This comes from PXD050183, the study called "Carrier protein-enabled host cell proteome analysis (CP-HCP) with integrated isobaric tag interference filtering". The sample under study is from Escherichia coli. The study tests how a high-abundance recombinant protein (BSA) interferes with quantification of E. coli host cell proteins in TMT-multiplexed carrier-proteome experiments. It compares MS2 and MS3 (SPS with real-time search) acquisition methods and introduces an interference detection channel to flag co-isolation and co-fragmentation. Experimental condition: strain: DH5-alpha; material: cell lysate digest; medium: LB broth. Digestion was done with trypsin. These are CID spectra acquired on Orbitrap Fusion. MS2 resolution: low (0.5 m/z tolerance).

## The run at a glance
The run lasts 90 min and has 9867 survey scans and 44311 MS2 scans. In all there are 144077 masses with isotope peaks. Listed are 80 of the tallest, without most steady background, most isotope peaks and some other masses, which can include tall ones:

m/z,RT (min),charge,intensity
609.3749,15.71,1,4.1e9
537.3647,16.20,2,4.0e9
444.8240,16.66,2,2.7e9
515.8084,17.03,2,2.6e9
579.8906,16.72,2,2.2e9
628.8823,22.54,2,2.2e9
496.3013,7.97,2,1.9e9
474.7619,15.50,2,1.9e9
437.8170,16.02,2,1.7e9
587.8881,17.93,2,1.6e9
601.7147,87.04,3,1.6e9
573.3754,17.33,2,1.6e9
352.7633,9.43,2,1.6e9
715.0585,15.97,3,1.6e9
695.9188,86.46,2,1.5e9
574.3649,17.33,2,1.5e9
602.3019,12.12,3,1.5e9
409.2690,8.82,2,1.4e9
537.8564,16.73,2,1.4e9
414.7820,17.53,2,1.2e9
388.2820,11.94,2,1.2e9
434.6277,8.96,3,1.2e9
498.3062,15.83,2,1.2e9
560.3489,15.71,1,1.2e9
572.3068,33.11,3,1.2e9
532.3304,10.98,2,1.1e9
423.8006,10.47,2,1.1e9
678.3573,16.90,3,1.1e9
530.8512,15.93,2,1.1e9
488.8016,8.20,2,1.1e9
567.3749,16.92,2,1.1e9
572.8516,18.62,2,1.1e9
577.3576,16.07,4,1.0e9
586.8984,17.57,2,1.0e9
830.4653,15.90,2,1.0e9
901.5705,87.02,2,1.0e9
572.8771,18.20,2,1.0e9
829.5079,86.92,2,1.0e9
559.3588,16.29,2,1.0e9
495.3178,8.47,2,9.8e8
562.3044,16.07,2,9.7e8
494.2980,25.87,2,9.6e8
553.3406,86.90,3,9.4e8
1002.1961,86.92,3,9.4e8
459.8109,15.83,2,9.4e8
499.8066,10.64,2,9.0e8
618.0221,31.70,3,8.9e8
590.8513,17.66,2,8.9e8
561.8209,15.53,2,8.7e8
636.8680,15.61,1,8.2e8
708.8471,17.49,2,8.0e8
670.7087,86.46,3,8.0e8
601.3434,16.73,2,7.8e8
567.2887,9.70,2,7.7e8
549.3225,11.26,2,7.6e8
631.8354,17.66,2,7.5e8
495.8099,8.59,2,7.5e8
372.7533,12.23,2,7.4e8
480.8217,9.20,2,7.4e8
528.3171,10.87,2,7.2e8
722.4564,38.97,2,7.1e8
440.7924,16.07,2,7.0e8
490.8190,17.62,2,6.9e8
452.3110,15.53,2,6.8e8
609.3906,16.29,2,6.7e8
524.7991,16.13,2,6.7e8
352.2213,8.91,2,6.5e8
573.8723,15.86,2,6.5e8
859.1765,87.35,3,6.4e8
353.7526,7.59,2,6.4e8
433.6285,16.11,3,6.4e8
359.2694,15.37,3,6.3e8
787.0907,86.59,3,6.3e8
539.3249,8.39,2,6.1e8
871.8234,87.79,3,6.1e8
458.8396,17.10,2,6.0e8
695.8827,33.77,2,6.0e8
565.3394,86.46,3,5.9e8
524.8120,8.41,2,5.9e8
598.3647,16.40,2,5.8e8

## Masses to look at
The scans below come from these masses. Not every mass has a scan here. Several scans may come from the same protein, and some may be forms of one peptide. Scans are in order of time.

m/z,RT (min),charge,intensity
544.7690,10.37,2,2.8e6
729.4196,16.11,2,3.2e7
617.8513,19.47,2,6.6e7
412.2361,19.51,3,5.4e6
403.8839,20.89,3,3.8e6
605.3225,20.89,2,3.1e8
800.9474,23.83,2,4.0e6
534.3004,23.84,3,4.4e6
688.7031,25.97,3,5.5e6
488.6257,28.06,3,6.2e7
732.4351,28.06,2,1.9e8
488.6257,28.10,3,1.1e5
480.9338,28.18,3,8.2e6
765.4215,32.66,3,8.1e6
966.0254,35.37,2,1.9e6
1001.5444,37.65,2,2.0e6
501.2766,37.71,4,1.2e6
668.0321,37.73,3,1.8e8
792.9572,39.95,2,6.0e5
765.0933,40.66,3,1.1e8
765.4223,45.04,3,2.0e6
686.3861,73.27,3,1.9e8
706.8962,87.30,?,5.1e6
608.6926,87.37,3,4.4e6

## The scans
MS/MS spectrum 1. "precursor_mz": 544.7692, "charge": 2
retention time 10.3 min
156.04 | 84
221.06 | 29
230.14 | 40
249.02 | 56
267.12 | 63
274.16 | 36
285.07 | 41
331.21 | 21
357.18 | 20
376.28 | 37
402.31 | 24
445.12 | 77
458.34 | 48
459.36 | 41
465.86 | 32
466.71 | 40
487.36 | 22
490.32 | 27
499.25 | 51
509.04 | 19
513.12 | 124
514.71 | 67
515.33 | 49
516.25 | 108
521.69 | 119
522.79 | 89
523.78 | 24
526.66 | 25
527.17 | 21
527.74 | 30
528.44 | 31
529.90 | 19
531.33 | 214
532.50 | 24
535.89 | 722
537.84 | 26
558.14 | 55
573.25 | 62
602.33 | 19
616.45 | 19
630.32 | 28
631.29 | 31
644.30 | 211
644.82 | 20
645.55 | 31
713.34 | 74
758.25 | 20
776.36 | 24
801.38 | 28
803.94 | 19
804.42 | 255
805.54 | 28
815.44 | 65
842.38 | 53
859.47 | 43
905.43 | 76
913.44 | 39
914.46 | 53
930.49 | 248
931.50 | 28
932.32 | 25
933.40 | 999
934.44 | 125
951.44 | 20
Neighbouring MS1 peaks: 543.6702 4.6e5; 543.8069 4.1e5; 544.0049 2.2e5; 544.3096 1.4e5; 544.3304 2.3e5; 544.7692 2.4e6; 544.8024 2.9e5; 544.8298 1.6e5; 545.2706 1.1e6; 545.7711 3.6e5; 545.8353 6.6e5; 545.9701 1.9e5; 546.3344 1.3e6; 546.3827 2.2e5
Fragment matches:
ion	m/z
y1 +H	156.04
y2 +E	285.07
y3 +C(cam)	445.12
y4 +I	558.14
b1 +(tmt)-T	331.21
b2 +A	402.31
b3 +E	531.33
b4 +I	644.30
b5 +C(cam)	804.42
b6 +E	933.40
y2-H2O	267.12
b3-H2O	513.12
a5	776.36
a6	905.43
prec-H2O++	535.89
b3 M+1	532.50
b5 M+1	805.54
b6 M+1	934.44
Best hit: (tmt)-TAEIC(cam)EH
Probability correct: 99%
Protein: Glycerol kinase (glpK, P0A6F4)

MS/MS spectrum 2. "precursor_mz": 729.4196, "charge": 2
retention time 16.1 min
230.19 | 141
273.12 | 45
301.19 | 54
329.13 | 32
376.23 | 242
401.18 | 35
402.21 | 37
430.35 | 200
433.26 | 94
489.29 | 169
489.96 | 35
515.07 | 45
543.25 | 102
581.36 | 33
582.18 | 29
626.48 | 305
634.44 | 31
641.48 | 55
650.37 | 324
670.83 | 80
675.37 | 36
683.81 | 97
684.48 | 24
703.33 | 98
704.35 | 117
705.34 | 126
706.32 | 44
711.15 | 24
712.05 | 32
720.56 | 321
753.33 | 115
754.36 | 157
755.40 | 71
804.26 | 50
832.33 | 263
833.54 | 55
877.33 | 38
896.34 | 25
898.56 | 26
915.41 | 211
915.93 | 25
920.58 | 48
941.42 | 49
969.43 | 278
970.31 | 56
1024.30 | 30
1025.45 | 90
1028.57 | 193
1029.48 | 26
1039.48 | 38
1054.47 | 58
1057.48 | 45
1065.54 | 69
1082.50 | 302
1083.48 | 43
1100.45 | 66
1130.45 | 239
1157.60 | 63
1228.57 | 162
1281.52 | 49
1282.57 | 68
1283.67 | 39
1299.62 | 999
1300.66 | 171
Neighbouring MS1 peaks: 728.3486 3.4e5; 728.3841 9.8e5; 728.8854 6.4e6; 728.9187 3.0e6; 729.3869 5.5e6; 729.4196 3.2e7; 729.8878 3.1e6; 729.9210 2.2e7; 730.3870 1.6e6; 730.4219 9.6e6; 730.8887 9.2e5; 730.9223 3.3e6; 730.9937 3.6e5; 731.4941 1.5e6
Fragment matches:
ion	m/z
y1 +K(tmt)	376.23
y2 +L	489.29
y3 +H	626.48
y5 +C(cam)E	915.41
y6 +I	1028.57
y7 +E	1157.60
b1 +(tmt)-A	301.19
b2 +E	430.35
b3 +I	543.25
b4 +C(cam)	703.33
b5 +E	832.33
b6 +H	969.43
b7 +L	1082.50
a1	273.12
a2	402.21
a4	675.37
a6	941.42
a7	1054.47
prec-H2O++	720.56
b6 M+1	970.31
y6 M+1	1029.48
b7 M+1	1083.48
Best hit: (tmt)-AEIC(cam)EHLK(tmt)
Probability correct: 99%
Protein: Glycerol kinase (glpK, P0A6F4)

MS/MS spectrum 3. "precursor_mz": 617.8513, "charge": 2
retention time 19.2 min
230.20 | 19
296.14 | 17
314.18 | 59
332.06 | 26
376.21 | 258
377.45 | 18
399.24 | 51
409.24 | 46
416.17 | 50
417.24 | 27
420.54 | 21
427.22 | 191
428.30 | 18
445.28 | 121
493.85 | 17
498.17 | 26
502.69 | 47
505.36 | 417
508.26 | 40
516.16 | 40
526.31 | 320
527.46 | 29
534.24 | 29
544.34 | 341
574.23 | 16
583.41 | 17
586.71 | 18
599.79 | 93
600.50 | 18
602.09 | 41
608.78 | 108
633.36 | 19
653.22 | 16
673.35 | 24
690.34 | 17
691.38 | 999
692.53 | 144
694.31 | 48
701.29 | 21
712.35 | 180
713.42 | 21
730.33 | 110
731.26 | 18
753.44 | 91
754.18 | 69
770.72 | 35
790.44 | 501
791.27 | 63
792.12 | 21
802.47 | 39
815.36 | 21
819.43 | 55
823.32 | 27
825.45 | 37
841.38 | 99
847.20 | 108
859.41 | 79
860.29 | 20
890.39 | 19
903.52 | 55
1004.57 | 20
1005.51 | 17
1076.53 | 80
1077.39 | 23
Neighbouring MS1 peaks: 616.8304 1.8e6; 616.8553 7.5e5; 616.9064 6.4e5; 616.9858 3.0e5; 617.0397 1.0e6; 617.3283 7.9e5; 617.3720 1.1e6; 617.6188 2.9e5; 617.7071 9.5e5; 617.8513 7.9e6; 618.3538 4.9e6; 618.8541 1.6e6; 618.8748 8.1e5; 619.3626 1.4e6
Fragment matches:
ion	m/z
y1 +K(tmt)	376.21
y2 +E	505.36
y3 +W	691.38
y4 +V	790.44
y5 +I	903.52
y6 +T	1004.57
b3 +ETT	332.06
b4 +I	445.28
b5 +V	544.34
b6 +W	730.33
b7 +E	859.41
y3-H2O	673.35
b3-H2O	314.18
b4-H2O	427.22
b5-H2O	526.31
b6-H2O	712.35
b7-H2O	841.38
prec-H2O++	608.78
b4-H2O M+1	428.30
b5-H2O M+1	527.46
y3 M+1	692.53
b6-H2O M+1	713.42
b6 M+1	731.26
y4 M+1	791.27
b7 M+1	860.29
Best hit: ETTIVWEK(tmt)
Probability correct: 99%
Protein: Glycerol kinase (glpK, P0A6F4)

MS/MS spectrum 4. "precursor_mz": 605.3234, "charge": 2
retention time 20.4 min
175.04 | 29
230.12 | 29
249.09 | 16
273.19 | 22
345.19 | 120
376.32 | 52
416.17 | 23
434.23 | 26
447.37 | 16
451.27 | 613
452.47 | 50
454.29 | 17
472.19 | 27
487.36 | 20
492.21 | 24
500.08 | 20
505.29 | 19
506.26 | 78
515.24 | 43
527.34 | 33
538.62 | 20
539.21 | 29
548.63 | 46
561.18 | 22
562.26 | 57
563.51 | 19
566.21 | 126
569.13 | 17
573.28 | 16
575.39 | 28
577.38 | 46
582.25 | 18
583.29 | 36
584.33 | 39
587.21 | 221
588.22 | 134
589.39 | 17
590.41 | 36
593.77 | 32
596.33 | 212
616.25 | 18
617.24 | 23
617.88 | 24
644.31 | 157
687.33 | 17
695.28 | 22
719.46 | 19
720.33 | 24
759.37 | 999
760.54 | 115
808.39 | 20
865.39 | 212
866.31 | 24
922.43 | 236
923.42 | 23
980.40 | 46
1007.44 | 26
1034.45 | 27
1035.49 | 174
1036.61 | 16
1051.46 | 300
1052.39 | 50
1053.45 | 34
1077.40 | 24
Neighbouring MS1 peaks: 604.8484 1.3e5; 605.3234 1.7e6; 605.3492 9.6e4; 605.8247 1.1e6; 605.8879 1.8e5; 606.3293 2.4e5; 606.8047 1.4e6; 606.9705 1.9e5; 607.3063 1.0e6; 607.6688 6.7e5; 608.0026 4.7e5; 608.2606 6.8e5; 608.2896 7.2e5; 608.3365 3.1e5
Fragment matches:
ion	m/z
y1 +R	175.04
y3 +YI	451.27
y4 +D	566.21
y5 +E	695.28
y7 +GL	865.39
b1 +(tmt)-D	345.19
b3 +GL	515.24
b4 +E	644.31
b5 +D	759.37
b6 +Y	922.43
b7 +I	1035.49
y3-NH3	434.23
a3	487.36
prec-H2O++	596.33
y3 M+1	452.47
b5 M+1	760.54
y7 M+1	866.31
b6 M+1	923.42
b7 M+1	1036.61
Best hit: (tmt)-DGLEDYIR
Probability correct: 99%
Protein: Glycerol kinase (glpK, P0A6F4)

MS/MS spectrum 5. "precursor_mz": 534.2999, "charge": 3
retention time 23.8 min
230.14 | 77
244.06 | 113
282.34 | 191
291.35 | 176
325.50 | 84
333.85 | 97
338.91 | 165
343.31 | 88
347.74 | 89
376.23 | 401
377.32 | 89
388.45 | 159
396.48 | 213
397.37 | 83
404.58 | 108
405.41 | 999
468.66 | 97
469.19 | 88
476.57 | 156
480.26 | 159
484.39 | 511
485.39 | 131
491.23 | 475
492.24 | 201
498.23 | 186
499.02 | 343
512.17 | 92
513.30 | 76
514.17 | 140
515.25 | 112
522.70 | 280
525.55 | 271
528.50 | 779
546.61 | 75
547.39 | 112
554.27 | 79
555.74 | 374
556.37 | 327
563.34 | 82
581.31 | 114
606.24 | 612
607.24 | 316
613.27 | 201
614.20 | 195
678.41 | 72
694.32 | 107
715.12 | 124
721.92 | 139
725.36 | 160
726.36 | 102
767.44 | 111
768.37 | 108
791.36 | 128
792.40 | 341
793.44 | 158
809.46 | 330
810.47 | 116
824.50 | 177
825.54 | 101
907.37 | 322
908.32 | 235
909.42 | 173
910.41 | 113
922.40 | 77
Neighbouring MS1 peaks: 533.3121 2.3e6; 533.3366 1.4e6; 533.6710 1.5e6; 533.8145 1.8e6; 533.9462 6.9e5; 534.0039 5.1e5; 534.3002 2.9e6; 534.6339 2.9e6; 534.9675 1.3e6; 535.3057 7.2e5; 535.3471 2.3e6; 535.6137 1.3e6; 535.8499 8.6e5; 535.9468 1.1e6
Fragment matches:
ion	m/z
y1 +K(tmt)	376.23
y2 +D	491.23
y3 +D	606.24
y4 +W	792.40
y5 +D	907.37
b2 +(tmt)-IH	480.26
b3 +T	581.31
b3++	291.35
b4 +L	694.32
b4++	347.74
b5 +D	809.46
b5++	405.41
b6++ +W	498.23
b7++ +D	555.74
b8++ +D	613.27
b3-H2O	563.34
b7-H2O++	546.61
prec-H2O+++	528.50
y1 M+1	377.32
y2 M+1	492.24
y3 M+1	607.24
y4 M+1	793.44
b5 M+1	810.47
y5 M+1	908.32
Best hit: (tmt)-IHTLDWDDK(tmt)
Probability correct: 99%
Protein: Glycerol kinase (glpK, P0A6F4)

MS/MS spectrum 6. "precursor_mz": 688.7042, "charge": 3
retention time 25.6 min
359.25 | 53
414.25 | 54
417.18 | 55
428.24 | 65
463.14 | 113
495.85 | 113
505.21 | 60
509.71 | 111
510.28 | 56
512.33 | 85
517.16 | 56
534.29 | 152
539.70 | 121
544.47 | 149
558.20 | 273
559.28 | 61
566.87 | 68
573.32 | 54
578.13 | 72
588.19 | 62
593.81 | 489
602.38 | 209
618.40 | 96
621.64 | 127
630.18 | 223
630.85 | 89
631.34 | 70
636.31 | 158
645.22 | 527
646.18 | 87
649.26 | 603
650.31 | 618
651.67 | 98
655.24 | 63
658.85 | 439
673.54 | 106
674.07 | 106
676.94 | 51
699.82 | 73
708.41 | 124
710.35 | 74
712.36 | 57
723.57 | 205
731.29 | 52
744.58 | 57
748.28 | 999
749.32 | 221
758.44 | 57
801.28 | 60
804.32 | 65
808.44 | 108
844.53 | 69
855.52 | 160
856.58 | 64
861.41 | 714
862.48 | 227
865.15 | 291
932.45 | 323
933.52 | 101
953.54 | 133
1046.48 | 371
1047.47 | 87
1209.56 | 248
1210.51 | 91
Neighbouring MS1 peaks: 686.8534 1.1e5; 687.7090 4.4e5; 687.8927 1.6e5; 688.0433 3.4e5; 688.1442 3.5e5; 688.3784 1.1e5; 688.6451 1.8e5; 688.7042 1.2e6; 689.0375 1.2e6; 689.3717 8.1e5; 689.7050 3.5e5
Fragment matches:
ion	m/z
y3 +QC(cam)R	463.14
y4 +W	649.26
y5 +V	748.28
y6 +I	861.41
y7 +A	932.45
y8 +N	1046.48
y9 +Y	1209.56
y11++ +PI	710.35
b4	645.22
b6 +PI	855.52
b6++	428.24
b7++ +Y	509.71
b8++ +N	566.87
b9++ +A	602.38
b10++ +I	658.85
b11++ +V	708.41
y5-NH3	731.29
b9-H2O++ or b9-NH3++	593.81
b10-H2O++ or b10-NH3++	650.31
b4 M+1	646.18
y5 M+1	749.32
y6 M+1	862.48
y7 M+1	933.52
y8 M+1	1047.47
y9 M+1	1210.51
Best hit: ETGK(tmt)PIYNAIVWQC(cam)R
Probability correct: 99%
Protein: Glycerol kinase (glpK, P0A6F4)

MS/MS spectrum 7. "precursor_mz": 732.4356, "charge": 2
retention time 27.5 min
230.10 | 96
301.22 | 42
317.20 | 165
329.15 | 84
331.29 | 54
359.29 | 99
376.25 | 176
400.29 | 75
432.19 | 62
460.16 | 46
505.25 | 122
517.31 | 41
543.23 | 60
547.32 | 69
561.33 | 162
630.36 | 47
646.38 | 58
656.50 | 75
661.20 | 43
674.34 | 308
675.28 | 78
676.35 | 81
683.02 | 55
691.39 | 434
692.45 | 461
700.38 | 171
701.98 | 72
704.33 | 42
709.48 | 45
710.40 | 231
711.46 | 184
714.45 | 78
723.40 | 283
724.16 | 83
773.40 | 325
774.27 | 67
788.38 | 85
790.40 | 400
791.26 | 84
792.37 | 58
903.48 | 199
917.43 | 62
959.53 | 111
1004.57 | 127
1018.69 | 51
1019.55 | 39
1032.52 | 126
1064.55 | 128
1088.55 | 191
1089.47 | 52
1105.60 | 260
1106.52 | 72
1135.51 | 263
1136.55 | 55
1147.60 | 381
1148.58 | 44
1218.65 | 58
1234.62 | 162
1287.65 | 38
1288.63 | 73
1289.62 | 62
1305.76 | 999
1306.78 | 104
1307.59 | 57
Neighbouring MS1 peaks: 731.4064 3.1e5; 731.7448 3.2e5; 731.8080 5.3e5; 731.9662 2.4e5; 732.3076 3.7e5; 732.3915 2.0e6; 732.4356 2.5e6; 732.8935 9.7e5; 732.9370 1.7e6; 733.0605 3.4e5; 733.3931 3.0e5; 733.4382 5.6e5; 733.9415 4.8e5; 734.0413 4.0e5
Relative to scan 3, this peptide measures about 229.17 Da heavier. Shared peaks include scan 3's y1, y2, y3, y4, y5 and y6. Moved by the same mass: that scan's b3 to 561.33, b4 to 674.34, b5 to 773.40, b6 to 959.53, b7 to 1088.55.
Fragment matches:
ion	m/z
y1 +K(tmt)	376.25
y2 +E	505.25
y3 +W	691.39
y4 +V	790.40
y5 +I	903.48
y6 +T	1004.57
y7 +T	1105.60
b2 +(tmt)-ET	460.16
b3 +T	561.33
b4 +I	674.34
b5 +V	773.40
b6 +W	959.53
b7 +E	1088.55
b3-H2O	543.23
a1	331.29
a2	432.19
a4	646.38
b1 or y1-NH3	359.29
prec-H2O++	723.40
b4 M+1	675.28
b5 M+1	774.27
y4 M+1	791.26
b7 M+1	1089.47
y7 M+1	1106.52
Best hit: (tmt)-ETTIVWEK(tmt)
Probability correct: 99%
Protein: Glycerol kinase (glpK, P0A6F4)

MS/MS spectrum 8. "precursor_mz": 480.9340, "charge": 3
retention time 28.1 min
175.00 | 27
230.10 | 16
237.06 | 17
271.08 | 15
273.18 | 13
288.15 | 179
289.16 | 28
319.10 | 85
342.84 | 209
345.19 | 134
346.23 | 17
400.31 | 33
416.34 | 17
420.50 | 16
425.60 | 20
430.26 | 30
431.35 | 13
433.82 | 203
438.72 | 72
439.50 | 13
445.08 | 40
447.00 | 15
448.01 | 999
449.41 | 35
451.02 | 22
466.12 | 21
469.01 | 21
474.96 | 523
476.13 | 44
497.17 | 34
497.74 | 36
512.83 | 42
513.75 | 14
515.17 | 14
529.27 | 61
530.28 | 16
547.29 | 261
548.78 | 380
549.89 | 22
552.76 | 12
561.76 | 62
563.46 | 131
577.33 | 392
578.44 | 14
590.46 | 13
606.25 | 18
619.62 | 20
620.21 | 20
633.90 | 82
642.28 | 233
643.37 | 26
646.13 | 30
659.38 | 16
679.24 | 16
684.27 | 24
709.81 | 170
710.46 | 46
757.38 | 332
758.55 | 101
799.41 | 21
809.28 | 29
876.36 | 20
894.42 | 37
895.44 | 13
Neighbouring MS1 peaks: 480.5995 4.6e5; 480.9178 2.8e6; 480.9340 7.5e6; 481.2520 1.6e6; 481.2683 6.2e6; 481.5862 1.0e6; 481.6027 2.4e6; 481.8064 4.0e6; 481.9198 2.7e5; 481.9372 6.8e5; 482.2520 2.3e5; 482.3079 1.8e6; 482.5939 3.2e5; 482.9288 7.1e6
Fragment matches:
ion	m/z
y1 +R	175.00
y3 +GS	319.10
y5 +VE	547.29
y6 +H	684.27
y6++	342.84
y7 +D	799.41
y7++	400.31
b2 +(tmt)-WI	529.27
b3 +L	642.28
b4 +D	757.38
b5 +H	894.42
b6++ +V	497.17
b7++ +E	561.76
b9++ +GS	633.90
b5-H2O++	438.72
y4 or b5++	448.01
prec-H2O+++	474.96
b2 M+1	530.28
b3 M+1	643.37
b4 M+1	758.55
b5 M+1	895.44
Best hit: (tmt)-WILDHVEGSR
Probability correct: 99%
Protein: Glycerol kinase (glpK, P0A6F4)

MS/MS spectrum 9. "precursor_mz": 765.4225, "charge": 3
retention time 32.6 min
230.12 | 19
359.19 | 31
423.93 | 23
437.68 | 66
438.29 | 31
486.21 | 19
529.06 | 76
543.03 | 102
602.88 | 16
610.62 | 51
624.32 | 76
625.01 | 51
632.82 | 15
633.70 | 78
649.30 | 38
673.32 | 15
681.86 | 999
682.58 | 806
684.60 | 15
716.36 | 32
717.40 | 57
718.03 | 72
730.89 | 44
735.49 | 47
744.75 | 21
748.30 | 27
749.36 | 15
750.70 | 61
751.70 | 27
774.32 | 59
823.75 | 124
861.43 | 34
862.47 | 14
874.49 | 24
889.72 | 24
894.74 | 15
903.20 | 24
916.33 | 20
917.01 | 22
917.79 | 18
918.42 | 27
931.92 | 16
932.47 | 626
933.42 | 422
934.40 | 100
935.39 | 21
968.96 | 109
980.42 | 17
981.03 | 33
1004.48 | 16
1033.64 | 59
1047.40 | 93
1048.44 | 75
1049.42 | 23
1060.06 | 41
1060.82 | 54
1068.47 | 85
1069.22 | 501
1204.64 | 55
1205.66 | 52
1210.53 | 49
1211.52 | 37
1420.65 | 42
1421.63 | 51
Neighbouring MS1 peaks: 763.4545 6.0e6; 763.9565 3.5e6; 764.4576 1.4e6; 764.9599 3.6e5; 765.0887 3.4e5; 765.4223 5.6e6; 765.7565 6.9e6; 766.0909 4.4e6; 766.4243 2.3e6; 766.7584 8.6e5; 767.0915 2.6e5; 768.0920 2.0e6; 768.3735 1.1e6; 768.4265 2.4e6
Relative to scan 6, this peptide measures about 230.15 Da heavier. The peaks in common include that scan's y4, y5, y6 and y7. Moved by the same mass, divided by the ion's charge: that scan's b6++ to 543.03, b7++ to 624.32, b8++ to 681.86, b9++ to 717.40, b11++ to 823.75.
Fragment matches:
ion	m/z
y4	649.30
y5 +V	748.30
y6 +I	861.43
y7 +A	932.47
y8 +N(deam)	1047.40
y9 +Y	1210.53
y11 +PI	1420.65
y12++ +K(tmt)	889.72
y14++ +TG	968.96
b1 +(tmt)-E	359.19
b4 +TGK(tmt)	874.49
b6++ +PI	543.03
b7++ +Y	624.32
b8++ +N(deam)	681.86
b9++ +A	717.40
b11++ +IV	823.75
b14++ +WQC(cam)	1060.82
y5 M+1	749.36
y6 M+1	862.47
y7 M+1	933.42
y8 M+1	1048.44
y9 M+1	1211.52
Best hit: (tmt)-ETGK(tmt)PIYN(deam)AIVWQC(cam)R
Probability correct: 99%
Protein: Glycerol kinase (glpK, P0A6F4)

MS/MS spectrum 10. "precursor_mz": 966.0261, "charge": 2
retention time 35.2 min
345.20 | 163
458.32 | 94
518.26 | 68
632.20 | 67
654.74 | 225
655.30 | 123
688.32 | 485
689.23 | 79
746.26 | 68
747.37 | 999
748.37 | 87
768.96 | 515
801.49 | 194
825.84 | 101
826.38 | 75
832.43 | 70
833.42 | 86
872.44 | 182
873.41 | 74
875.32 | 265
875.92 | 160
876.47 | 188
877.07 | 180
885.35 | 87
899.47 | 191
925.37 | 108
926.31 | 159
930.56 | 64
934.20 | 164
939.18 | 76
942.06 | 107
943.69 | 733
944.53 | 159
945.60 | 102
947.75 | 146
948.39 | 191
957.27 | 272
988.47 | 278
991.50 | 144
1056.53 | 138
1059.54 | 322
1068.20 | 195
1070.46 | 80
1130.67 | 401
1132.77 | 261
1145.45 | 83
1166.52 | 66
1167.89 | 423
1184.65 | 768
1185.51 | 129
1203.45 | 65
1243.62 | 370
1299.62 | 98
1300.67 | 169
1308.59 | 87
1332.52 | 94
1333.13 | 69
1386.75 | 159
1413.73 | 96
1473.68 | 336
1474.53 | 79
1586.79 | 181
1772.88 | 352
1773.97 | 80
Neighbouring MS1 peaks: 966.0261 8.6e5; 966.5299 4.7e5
Fragment matches:
ion	m/z
y4	518.26
y6 +GI	688.32
y7 +I	801.49
y8 +A	872.44
y9 +A	943.69
y10 +I	1056.53
y11 +Q	1184.65
y12 +D	1299.62
y13 +S	1386.75
y14 +S	1473.68
y15 +I	1586.79
b1 +(tmt)-D	345.20
b2 +I	458.32
b4 +SS	632.20
b5 +D	747.37
b6 +Q	875.32
b7 +I	988.47
b8 +A	1059.54
b9 +A	1130.67
b10 +I	1243.62
b11 +G	1300.67
b12 +I	1413.73
y11-H2O	1166.52
prec-H2O++	957.27
y6 M+1	689.23
b5 M+1	748.37
y8 M+1	873.41
y9 M+1	944.53
y11 M+1	1185.51
y14 M+1	1474.53
Best hit: (tmt)-DISSDQIAAIGITNQR
Probability correct: 99%
Protein: Glycerol kinase (glpK, P0A6F4)

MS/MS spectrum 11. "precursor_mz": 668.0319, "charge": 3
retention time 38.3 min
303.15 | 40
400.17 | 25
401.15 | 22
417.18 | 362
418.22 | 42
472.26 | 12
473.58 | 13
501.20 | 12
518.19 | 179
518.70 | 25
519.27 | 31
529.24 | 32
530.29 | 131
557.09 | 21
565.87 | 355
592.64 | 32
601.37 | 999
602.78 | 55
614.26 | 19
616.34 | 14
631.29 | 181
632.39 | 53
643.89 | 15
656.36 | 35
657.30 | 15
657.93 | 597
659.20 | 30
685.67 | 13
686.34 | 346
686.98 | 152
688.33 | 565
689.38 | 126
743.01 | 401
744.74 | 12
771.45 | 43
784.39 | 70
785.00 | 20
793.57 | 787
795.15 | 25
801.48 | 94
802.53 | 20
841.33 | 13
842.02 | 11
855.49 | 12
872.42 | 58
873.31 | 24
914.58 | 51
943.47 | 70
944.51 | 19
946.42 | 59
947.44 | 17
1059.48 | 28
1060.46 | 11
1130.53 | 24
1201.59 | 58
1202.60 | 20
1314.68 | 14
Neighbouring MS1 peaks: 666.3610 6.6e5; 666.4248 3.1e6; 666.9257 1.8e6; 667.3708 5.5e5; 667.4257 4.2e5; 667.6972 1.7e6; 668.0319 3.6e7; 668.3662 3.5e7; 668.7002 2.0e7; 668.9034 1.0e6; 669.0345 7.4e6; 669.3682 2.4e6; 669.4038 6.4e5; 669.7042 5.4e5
Relative to scan 10, the neutral mass is about 71.04 Da heavier. Shared peaks include scan 10's y4, y6, y7, y8 and y9. Shifted by that mass: that scan's b2 to 529.24 (b3 here), b6 to 946.42 (b7 here), b7 to 1059.48 (b8 here), b8 to 1130.53 (b9 here), b9 to 1201.59 (b10 here).
Fragment matches:
ion	m/z
y2 +QR	303.15
y3 +N	417.18
y4 +T	518.19
y5 +I	631.29
y6 +G	688.33
y7 +I	801.48
y8 +A	872.42
y9 +A	943.47
b3 +(tmt)-ADI	529.24
b4 +S	616.34
b7 +SDQ	946.42
b8 +I	1059.48
b8++	530.29
b9 +A	1130.53
b9++	565.87
b10 +A	1201.59
b10++	601.37
b11 +I	1314.68
b11++	657.93
b12++ +G	686.34
b13++ +I	743.01
b14++ +T	793.57
b16++ +NQ	914.58
y3-NH3	400.17
y3 M+1	418.22
y5 M+1	632.39
y6 M+1	689.38
y7 M+1	802.53
y8 M+1	873.31
y9 M+1	944.51
b7 M+1	947.44
b8 M+1	1060.46
b10 M+1	1202.60
Best hit: (tmt)-ADISSDQIAAIGITNQR
Probability correct: 99%
Protein: Glycerol kinase (glpK, P0A6F4)

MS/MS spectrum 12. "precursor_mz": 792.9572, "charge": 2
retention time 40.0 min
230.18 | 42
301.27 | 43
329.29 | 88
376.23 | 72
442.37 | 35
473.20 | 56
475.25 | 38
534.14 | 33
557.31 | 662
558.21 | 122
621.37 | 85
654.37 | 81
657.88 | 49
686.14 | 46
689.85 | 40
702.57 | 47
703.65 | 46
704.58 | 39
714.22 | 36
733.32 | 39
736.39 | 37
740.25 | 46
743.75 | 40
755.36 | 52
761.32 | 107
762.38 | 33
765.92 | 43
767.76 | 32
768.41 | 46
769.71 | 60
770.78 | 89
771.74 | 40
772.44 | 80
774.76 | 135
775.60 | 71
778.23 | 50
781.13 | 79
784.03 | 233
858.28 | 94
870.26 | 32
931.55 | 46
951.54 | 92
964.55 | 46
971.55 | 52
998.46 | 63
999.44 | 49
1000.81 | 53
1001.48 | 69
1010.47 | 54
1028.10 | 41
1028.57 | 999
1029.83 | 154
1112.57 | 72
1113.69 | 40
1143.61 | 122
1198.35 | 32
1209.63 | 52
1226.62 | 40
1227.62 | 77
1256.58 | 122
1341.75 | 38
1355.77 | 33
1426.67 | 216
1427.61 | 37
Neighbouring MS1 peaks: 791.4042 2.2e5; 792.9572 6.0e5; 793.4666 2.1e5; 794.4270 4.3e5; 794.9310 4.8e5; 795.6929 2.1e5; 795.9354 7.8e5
Fragment matches:
ion	m/z
y1 +K(tmt)	376.23
y4 +SGT	621.37
y5 +F	768.41
y6 +Y	931.55
y7 +P	1028.57
y8 +D	1143.61
y9 +I	1256.58
b1 +(tmt)-V	329.29
b2 +I	442.37
b3 +D	557.31
b4 +P	654.37
b6 +YF	964.55
b9 +SGT	1209.63
y7-H2O	1010.47
a1	301.27
prec-H2O++	784.03
b3 M+1	558.21
Best hit: (tmt)-VIDPYFSGTK(tmt)
Probability correct: 99%
Protein: Glycerol kinase (glpK, P0A6F4)

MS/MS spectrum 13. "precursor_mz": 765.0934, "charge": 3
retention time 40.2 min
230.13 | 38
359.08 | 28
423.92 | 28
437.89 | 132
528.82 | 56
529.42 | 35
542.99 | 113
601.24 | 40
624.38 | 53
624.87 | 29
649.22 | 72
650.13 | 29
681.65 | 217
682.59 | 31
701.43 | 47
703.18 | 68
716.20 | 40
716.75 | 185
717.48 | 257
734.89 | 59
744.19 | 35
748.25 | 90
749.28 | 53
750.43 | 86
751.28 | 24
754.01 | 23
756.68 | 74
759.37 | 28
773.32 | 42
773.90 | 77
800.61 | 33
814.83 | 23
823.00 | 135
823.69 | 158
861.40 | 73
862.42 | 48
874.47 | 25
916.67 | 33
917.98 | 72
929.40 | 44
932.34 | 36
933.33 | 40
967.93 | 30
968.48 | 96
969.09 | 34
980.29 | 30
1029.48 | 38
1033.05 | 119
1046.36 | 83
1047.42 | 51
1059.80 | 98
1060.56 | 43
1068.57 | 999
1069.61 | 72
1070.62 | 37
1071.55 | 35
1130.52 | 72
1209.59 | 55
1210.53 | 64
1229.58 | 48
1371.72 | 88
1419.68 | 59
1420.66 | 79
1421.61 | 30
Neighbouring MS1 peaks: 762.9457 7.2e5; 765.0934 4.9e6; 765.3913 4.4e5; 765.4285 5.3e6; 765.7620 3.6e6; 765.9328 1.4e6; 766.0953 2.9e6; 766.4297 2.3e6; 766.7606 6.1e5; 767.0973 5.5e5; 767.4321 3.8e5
Compared with scan 6, the neutral mass is about 229.17 Da heavier. Shared peaks include scan 6's y4, y5, y6, y7, y8 and y9. Moved by the same mass, divided by the ion's charge: scan 6's b4 to 874.47, b6++ to 542.99, b7++ to 624.38, b8++ to 681.65, b9++ to 716.75.
Fragment matches:
ion	m/z
y4	649.22
y5 +V	748.25
y6 +I	861.40
y7 +A	932.34
y8 +N	1046.36
y9 +Y	1209.59
y11 +PI	1419.68
y14++ +TGK(tmt)	968.48
b1 +(tmt)-E	359.08
b4 +TGK(tmt)	874.47
b4++	437.89
b6++ +PI	542.99
b7++ +Y	624.38
b8++ +N	681.65
b9++ +A	716.75
b10++ +I	773.32
b11++ +V	823.00
b14++ +WQC(cam)	1059.80
y4 M+1	650.13
y5 M+1	749.28
y6 M+1	862.42
y8 M+1	1047.42
Best hit: (tmt)-ETGK(tmt)PIYNAIVWQC(cam)R
Probability correct: 99%
Protein: Glycerol kinase (glpK, P0A6F4)

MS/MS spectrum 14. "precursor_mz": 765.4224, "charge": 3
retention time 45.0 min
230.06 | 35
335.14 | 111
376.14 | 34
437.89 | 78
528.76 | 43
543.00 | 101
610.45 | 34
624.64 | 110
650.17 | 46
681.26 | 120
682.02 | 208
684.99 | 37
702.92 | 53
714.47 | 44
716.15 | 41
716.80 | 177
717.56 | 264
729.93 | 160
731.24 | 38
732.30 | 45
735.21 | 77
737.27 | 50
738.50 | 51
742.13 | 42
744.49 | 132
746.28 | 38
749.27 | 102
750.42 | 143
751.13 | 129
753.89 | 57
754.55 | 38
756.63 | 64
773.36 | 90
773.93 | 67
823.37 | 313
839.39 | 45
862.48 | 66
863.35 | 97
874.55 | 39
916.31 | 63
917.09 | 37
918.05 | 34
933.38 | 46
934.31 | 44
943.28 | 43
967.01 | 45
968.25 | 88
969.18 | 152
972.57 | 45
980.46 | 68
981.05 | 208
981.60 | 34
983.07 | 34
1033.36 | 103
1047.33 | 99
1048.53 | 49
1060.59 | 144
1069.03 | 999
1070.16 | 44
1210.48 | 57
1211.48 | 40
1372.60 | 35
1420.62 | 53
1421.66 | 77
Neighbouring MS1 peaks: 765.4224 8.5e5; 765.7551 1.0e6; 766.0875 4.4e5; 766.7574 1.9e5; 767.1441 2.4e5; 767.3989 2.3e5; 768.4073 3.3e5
Same precursor as scan 9, but 12 min later. A modification may sit on another residue here, which would move the fragments between the two sites. Recurring here: that scan's b4, b6++, b7++, b11++, b14++, y8, y9 and y11.
Fragment matches:
ion	m/z
y2 +C(cam)R	335.14
y4 +WQ(deam)	650.17
y5 +V	749.27
y6 +I	862.48
y7 +A	933.38
y8 +N	1047.33
y9 +Y	1210.48
y11 +PI	1420.62
y14++ +TGK(tmt)	968.25
b4	874.55
b4++	437.89
b6++ +PI	543.00
b7++ +Y	624.64
b8++ +N	681.26
b9++ +A	716.80
b10++ +I	773.36
b11++ +V	823.37
b13++ +WQ(deam)	980.46
b14++ +C(cam)	1060.59
y5-H2O	731.24
y5-NH3	732.30
y8 M+1	1048.53
y9 M+1	1211.48
Best hit: (tmt)-ETGK(tmt)PIYNAIVWQ(deam)C(cam)R
Probability correct: 95%
Protein: Glycerol kinase (glpK, P0A6F4)

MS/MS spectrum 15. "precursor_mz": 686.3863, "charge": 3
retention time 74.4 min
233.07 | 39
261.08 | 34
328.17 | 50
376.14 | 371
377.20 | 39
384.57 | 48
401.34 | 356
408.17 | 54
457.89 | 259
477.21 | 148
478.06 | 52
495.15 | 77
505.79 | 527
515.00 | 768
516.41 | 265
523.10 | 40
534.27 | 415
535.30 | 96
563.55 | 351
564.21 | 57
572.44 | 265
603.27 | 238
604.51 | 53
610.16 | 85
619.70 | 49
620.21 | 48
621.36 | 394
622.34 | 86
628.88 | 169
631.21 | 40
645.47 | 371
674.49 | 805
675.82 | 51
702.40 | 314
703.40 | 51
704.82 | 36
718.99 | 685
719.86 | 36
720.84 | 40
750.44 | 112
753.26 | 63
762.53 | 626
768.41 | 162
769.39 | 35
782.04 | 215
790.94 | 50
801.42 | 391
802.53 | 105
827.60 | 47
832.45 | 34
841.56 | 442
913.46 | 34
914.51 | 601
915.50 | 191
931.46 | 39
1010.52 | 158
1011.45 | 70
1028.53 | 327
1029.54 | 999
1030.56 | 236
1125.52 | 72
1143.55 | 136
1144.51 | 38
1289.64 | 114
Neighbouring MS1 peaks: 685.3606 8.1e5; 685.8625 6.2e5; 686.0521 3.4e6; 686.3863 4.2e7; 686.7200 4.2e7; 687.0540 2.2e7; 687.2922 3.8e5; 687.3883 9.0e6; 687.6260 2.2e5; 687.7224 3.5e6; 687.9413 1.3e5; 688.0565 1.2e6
Compared with scan 12, the neutral mass is about 472.24 Da heavier. The peaks in common include scan 12's y1, y4, y5, y6, y7 and y8. Shifted by that mass: scan 12's b1 to 801.42 (b6 here), b2 to 914.51 (b7 here), b3 to 1029.54 (b8 here).
Fragment matches:
ion	m/z
y1 +K(tmt)	376.14
y2 +T	477.21
y3 +G	534.27
y4 +S	621.36
y5 +F	768.41
y6 +Y	931.46
y7 +P	1028.53
y7++	515.00
y8 +D	1143.55
y8++	572.44
y9++ +I	628.88
b5	702.40
b6 +V	801.42
b6++	401.34
b7 +I	914.51
b7++	457.89
b8 +D	1029.54
b10 +PY	1289.64
b10++	645.47
b11++ +F	718.99
b12++ +S	762.53
b13++ +G	790.94
b14++ +T	841.56
y4-H2O	603.27
y5-H2O	750.44
y6-H2O	913.46
y7-H2O	1010.52
y8-H2O	1125.52
b13-H2O++	782.04
b14-H2O++	832.45
b9++ or y8-H2O++	563.55
y1 M+1	377.20
y2 M+1	478.06
y3 M+1	535.30
y4 M+1	622.34
b5 M+1	703.40
y5 M+1	769.39
b6 M+1	802.53
b7 M+1	915.50
b8 M+1	1030.56
y8 M+1	1144.51
Best hit: (tmt)-SNTGLVIDPYFSGTK(tmt)
Probability correct: 99%
Protein: Glycerol kinase (glpK, P0A6F4)

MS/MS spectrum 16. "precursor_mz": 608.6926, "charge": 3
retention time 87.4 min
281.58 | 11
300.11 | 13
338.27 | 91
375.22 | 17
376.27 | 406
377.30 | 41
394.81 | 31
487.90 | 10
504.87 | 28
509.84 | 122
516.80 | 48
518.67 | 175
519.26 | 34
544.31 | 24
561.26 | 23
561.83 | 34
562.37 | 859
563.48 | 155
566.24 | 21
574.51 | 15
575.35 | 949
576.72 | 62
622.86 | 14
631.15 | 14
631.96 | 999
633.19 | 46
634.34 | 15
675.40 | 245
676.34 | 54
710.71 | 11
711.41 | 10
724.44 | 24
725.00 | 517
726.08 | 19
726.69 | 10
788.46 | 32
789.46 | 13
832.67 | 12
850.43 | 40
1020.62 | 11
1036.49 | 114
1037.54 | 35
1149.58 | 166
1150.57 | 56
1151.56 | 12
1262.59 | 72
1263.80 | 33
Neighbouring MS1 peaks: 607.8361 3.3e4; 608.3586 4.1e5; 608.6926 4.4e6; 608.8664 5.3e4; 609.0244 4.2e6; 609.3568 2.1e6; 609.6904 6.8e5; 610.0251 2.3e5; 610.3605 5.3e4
Fragment matches:
ion	m/z
y1 +K(tmt)	376.27
y2 +W	562.37
y3 +I	675.40
y3++	338.27
y4 +L	788.46
y4++	394.81
y10++	724.44
b6	850.43
b7 +W	1036.49
b7++	518.67
b8 +L	1149.58
b8++	575.35
b9 +I	1262.59
b9++	631.96
b10++ +W	725.00
y2-H2O	544.31
b7-H2O++	509.84
b8-H2O++	566.24
y2 M+1	563.48
y3 M+1	676.34
y4 M+1	789.46
b7 M+1	1037.54
b8 M+1	1150.57
Best hit: (tmt)-FGTVDTWLIWK(tmt)
Probability correct: 99%
Protein: Glycerol kinase (glpK, P0A6F4)

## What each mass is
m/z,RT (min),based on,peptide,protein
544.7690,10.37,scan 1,(tmt)-TAEIC(cam)EH,glpK
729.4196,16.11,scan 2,(tmt)-AEIC(cam)EHLK(tmt),glpK
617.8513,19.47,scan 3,ETTIVWEK(tmt),glpK
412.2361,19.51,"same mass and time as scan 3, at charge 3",ETTIVWEK(tmt),glpK
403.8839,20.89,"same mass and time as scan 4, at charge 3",(tmt)-DGLEDYIR,glpK
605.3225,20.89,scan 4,(tmt)-DGLEDYIR,glpK
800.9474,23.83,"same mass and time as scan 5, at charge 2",(tmt)-IHTLDWDDK(tmt),glpK
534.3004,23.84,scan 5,(tmt)-IHTLDWDDK(tmt),glpK
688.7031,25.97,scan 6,ETGK(tmt)PIYNAIVWQC(cam)R,glpK
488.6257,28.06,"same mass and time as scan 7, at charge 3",(tmt)-ETTIVWEK(tmt),glpK
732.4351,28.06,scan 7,(tmt)-ETTIVWEK(tmt),glpK
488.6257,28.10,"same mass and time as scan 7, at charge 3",(tmt)-ETTIVWEK(tmt),glpK
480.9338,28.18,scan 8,(tmt)-WILDHVEGSR,glpK
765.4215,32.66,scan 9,(tmt)-ETGK(tmt)PIYN(deam)AIVWQC(cam)R,glpK
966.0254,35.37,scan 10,(tmt)-DISSDQIAAIGITNQR,glpK
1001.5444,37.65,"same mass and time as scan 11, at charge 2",(tmt)-ADISSDQIAAIGITNQR,glpK
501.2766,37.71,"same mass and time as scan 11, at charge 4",(tmt)-ADISSDQIAAIGITNQR,glpK
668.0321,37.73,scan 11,(tmt)-ADISSDQIAAIGITNQR,glpK
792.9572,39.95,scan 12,(tmt)-VIDPYFSGTK(tmt),glpK
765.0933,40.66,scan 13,(tmt)-ETGK(tmt)PIYNAIVWQC(cam)R,glpK
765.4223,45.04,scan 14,(tmt)-ETGK(tmt)PIYNAIVWQ(deam)C(cam)R,glpK
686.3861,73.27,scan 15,(tmt)-SNTGLVIDPYFSGTK(tmt),glpK
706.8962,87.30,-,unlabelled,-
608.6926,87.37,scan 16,(tmt)-FGTVDTWLIWK(tmt),glpK

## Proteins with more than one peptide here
- Scans 1, 2, 3, 4, 5, 6, 7, 8, 9, 10, 11, 12, 13, 14, 15 and 16: 12 peptides of Glycerol kinase (glpK, P0A6F4). These scans cover residues 68-107, 109-117, 119-141, 144-153, 163-173 and 195-203 of its 502 residues.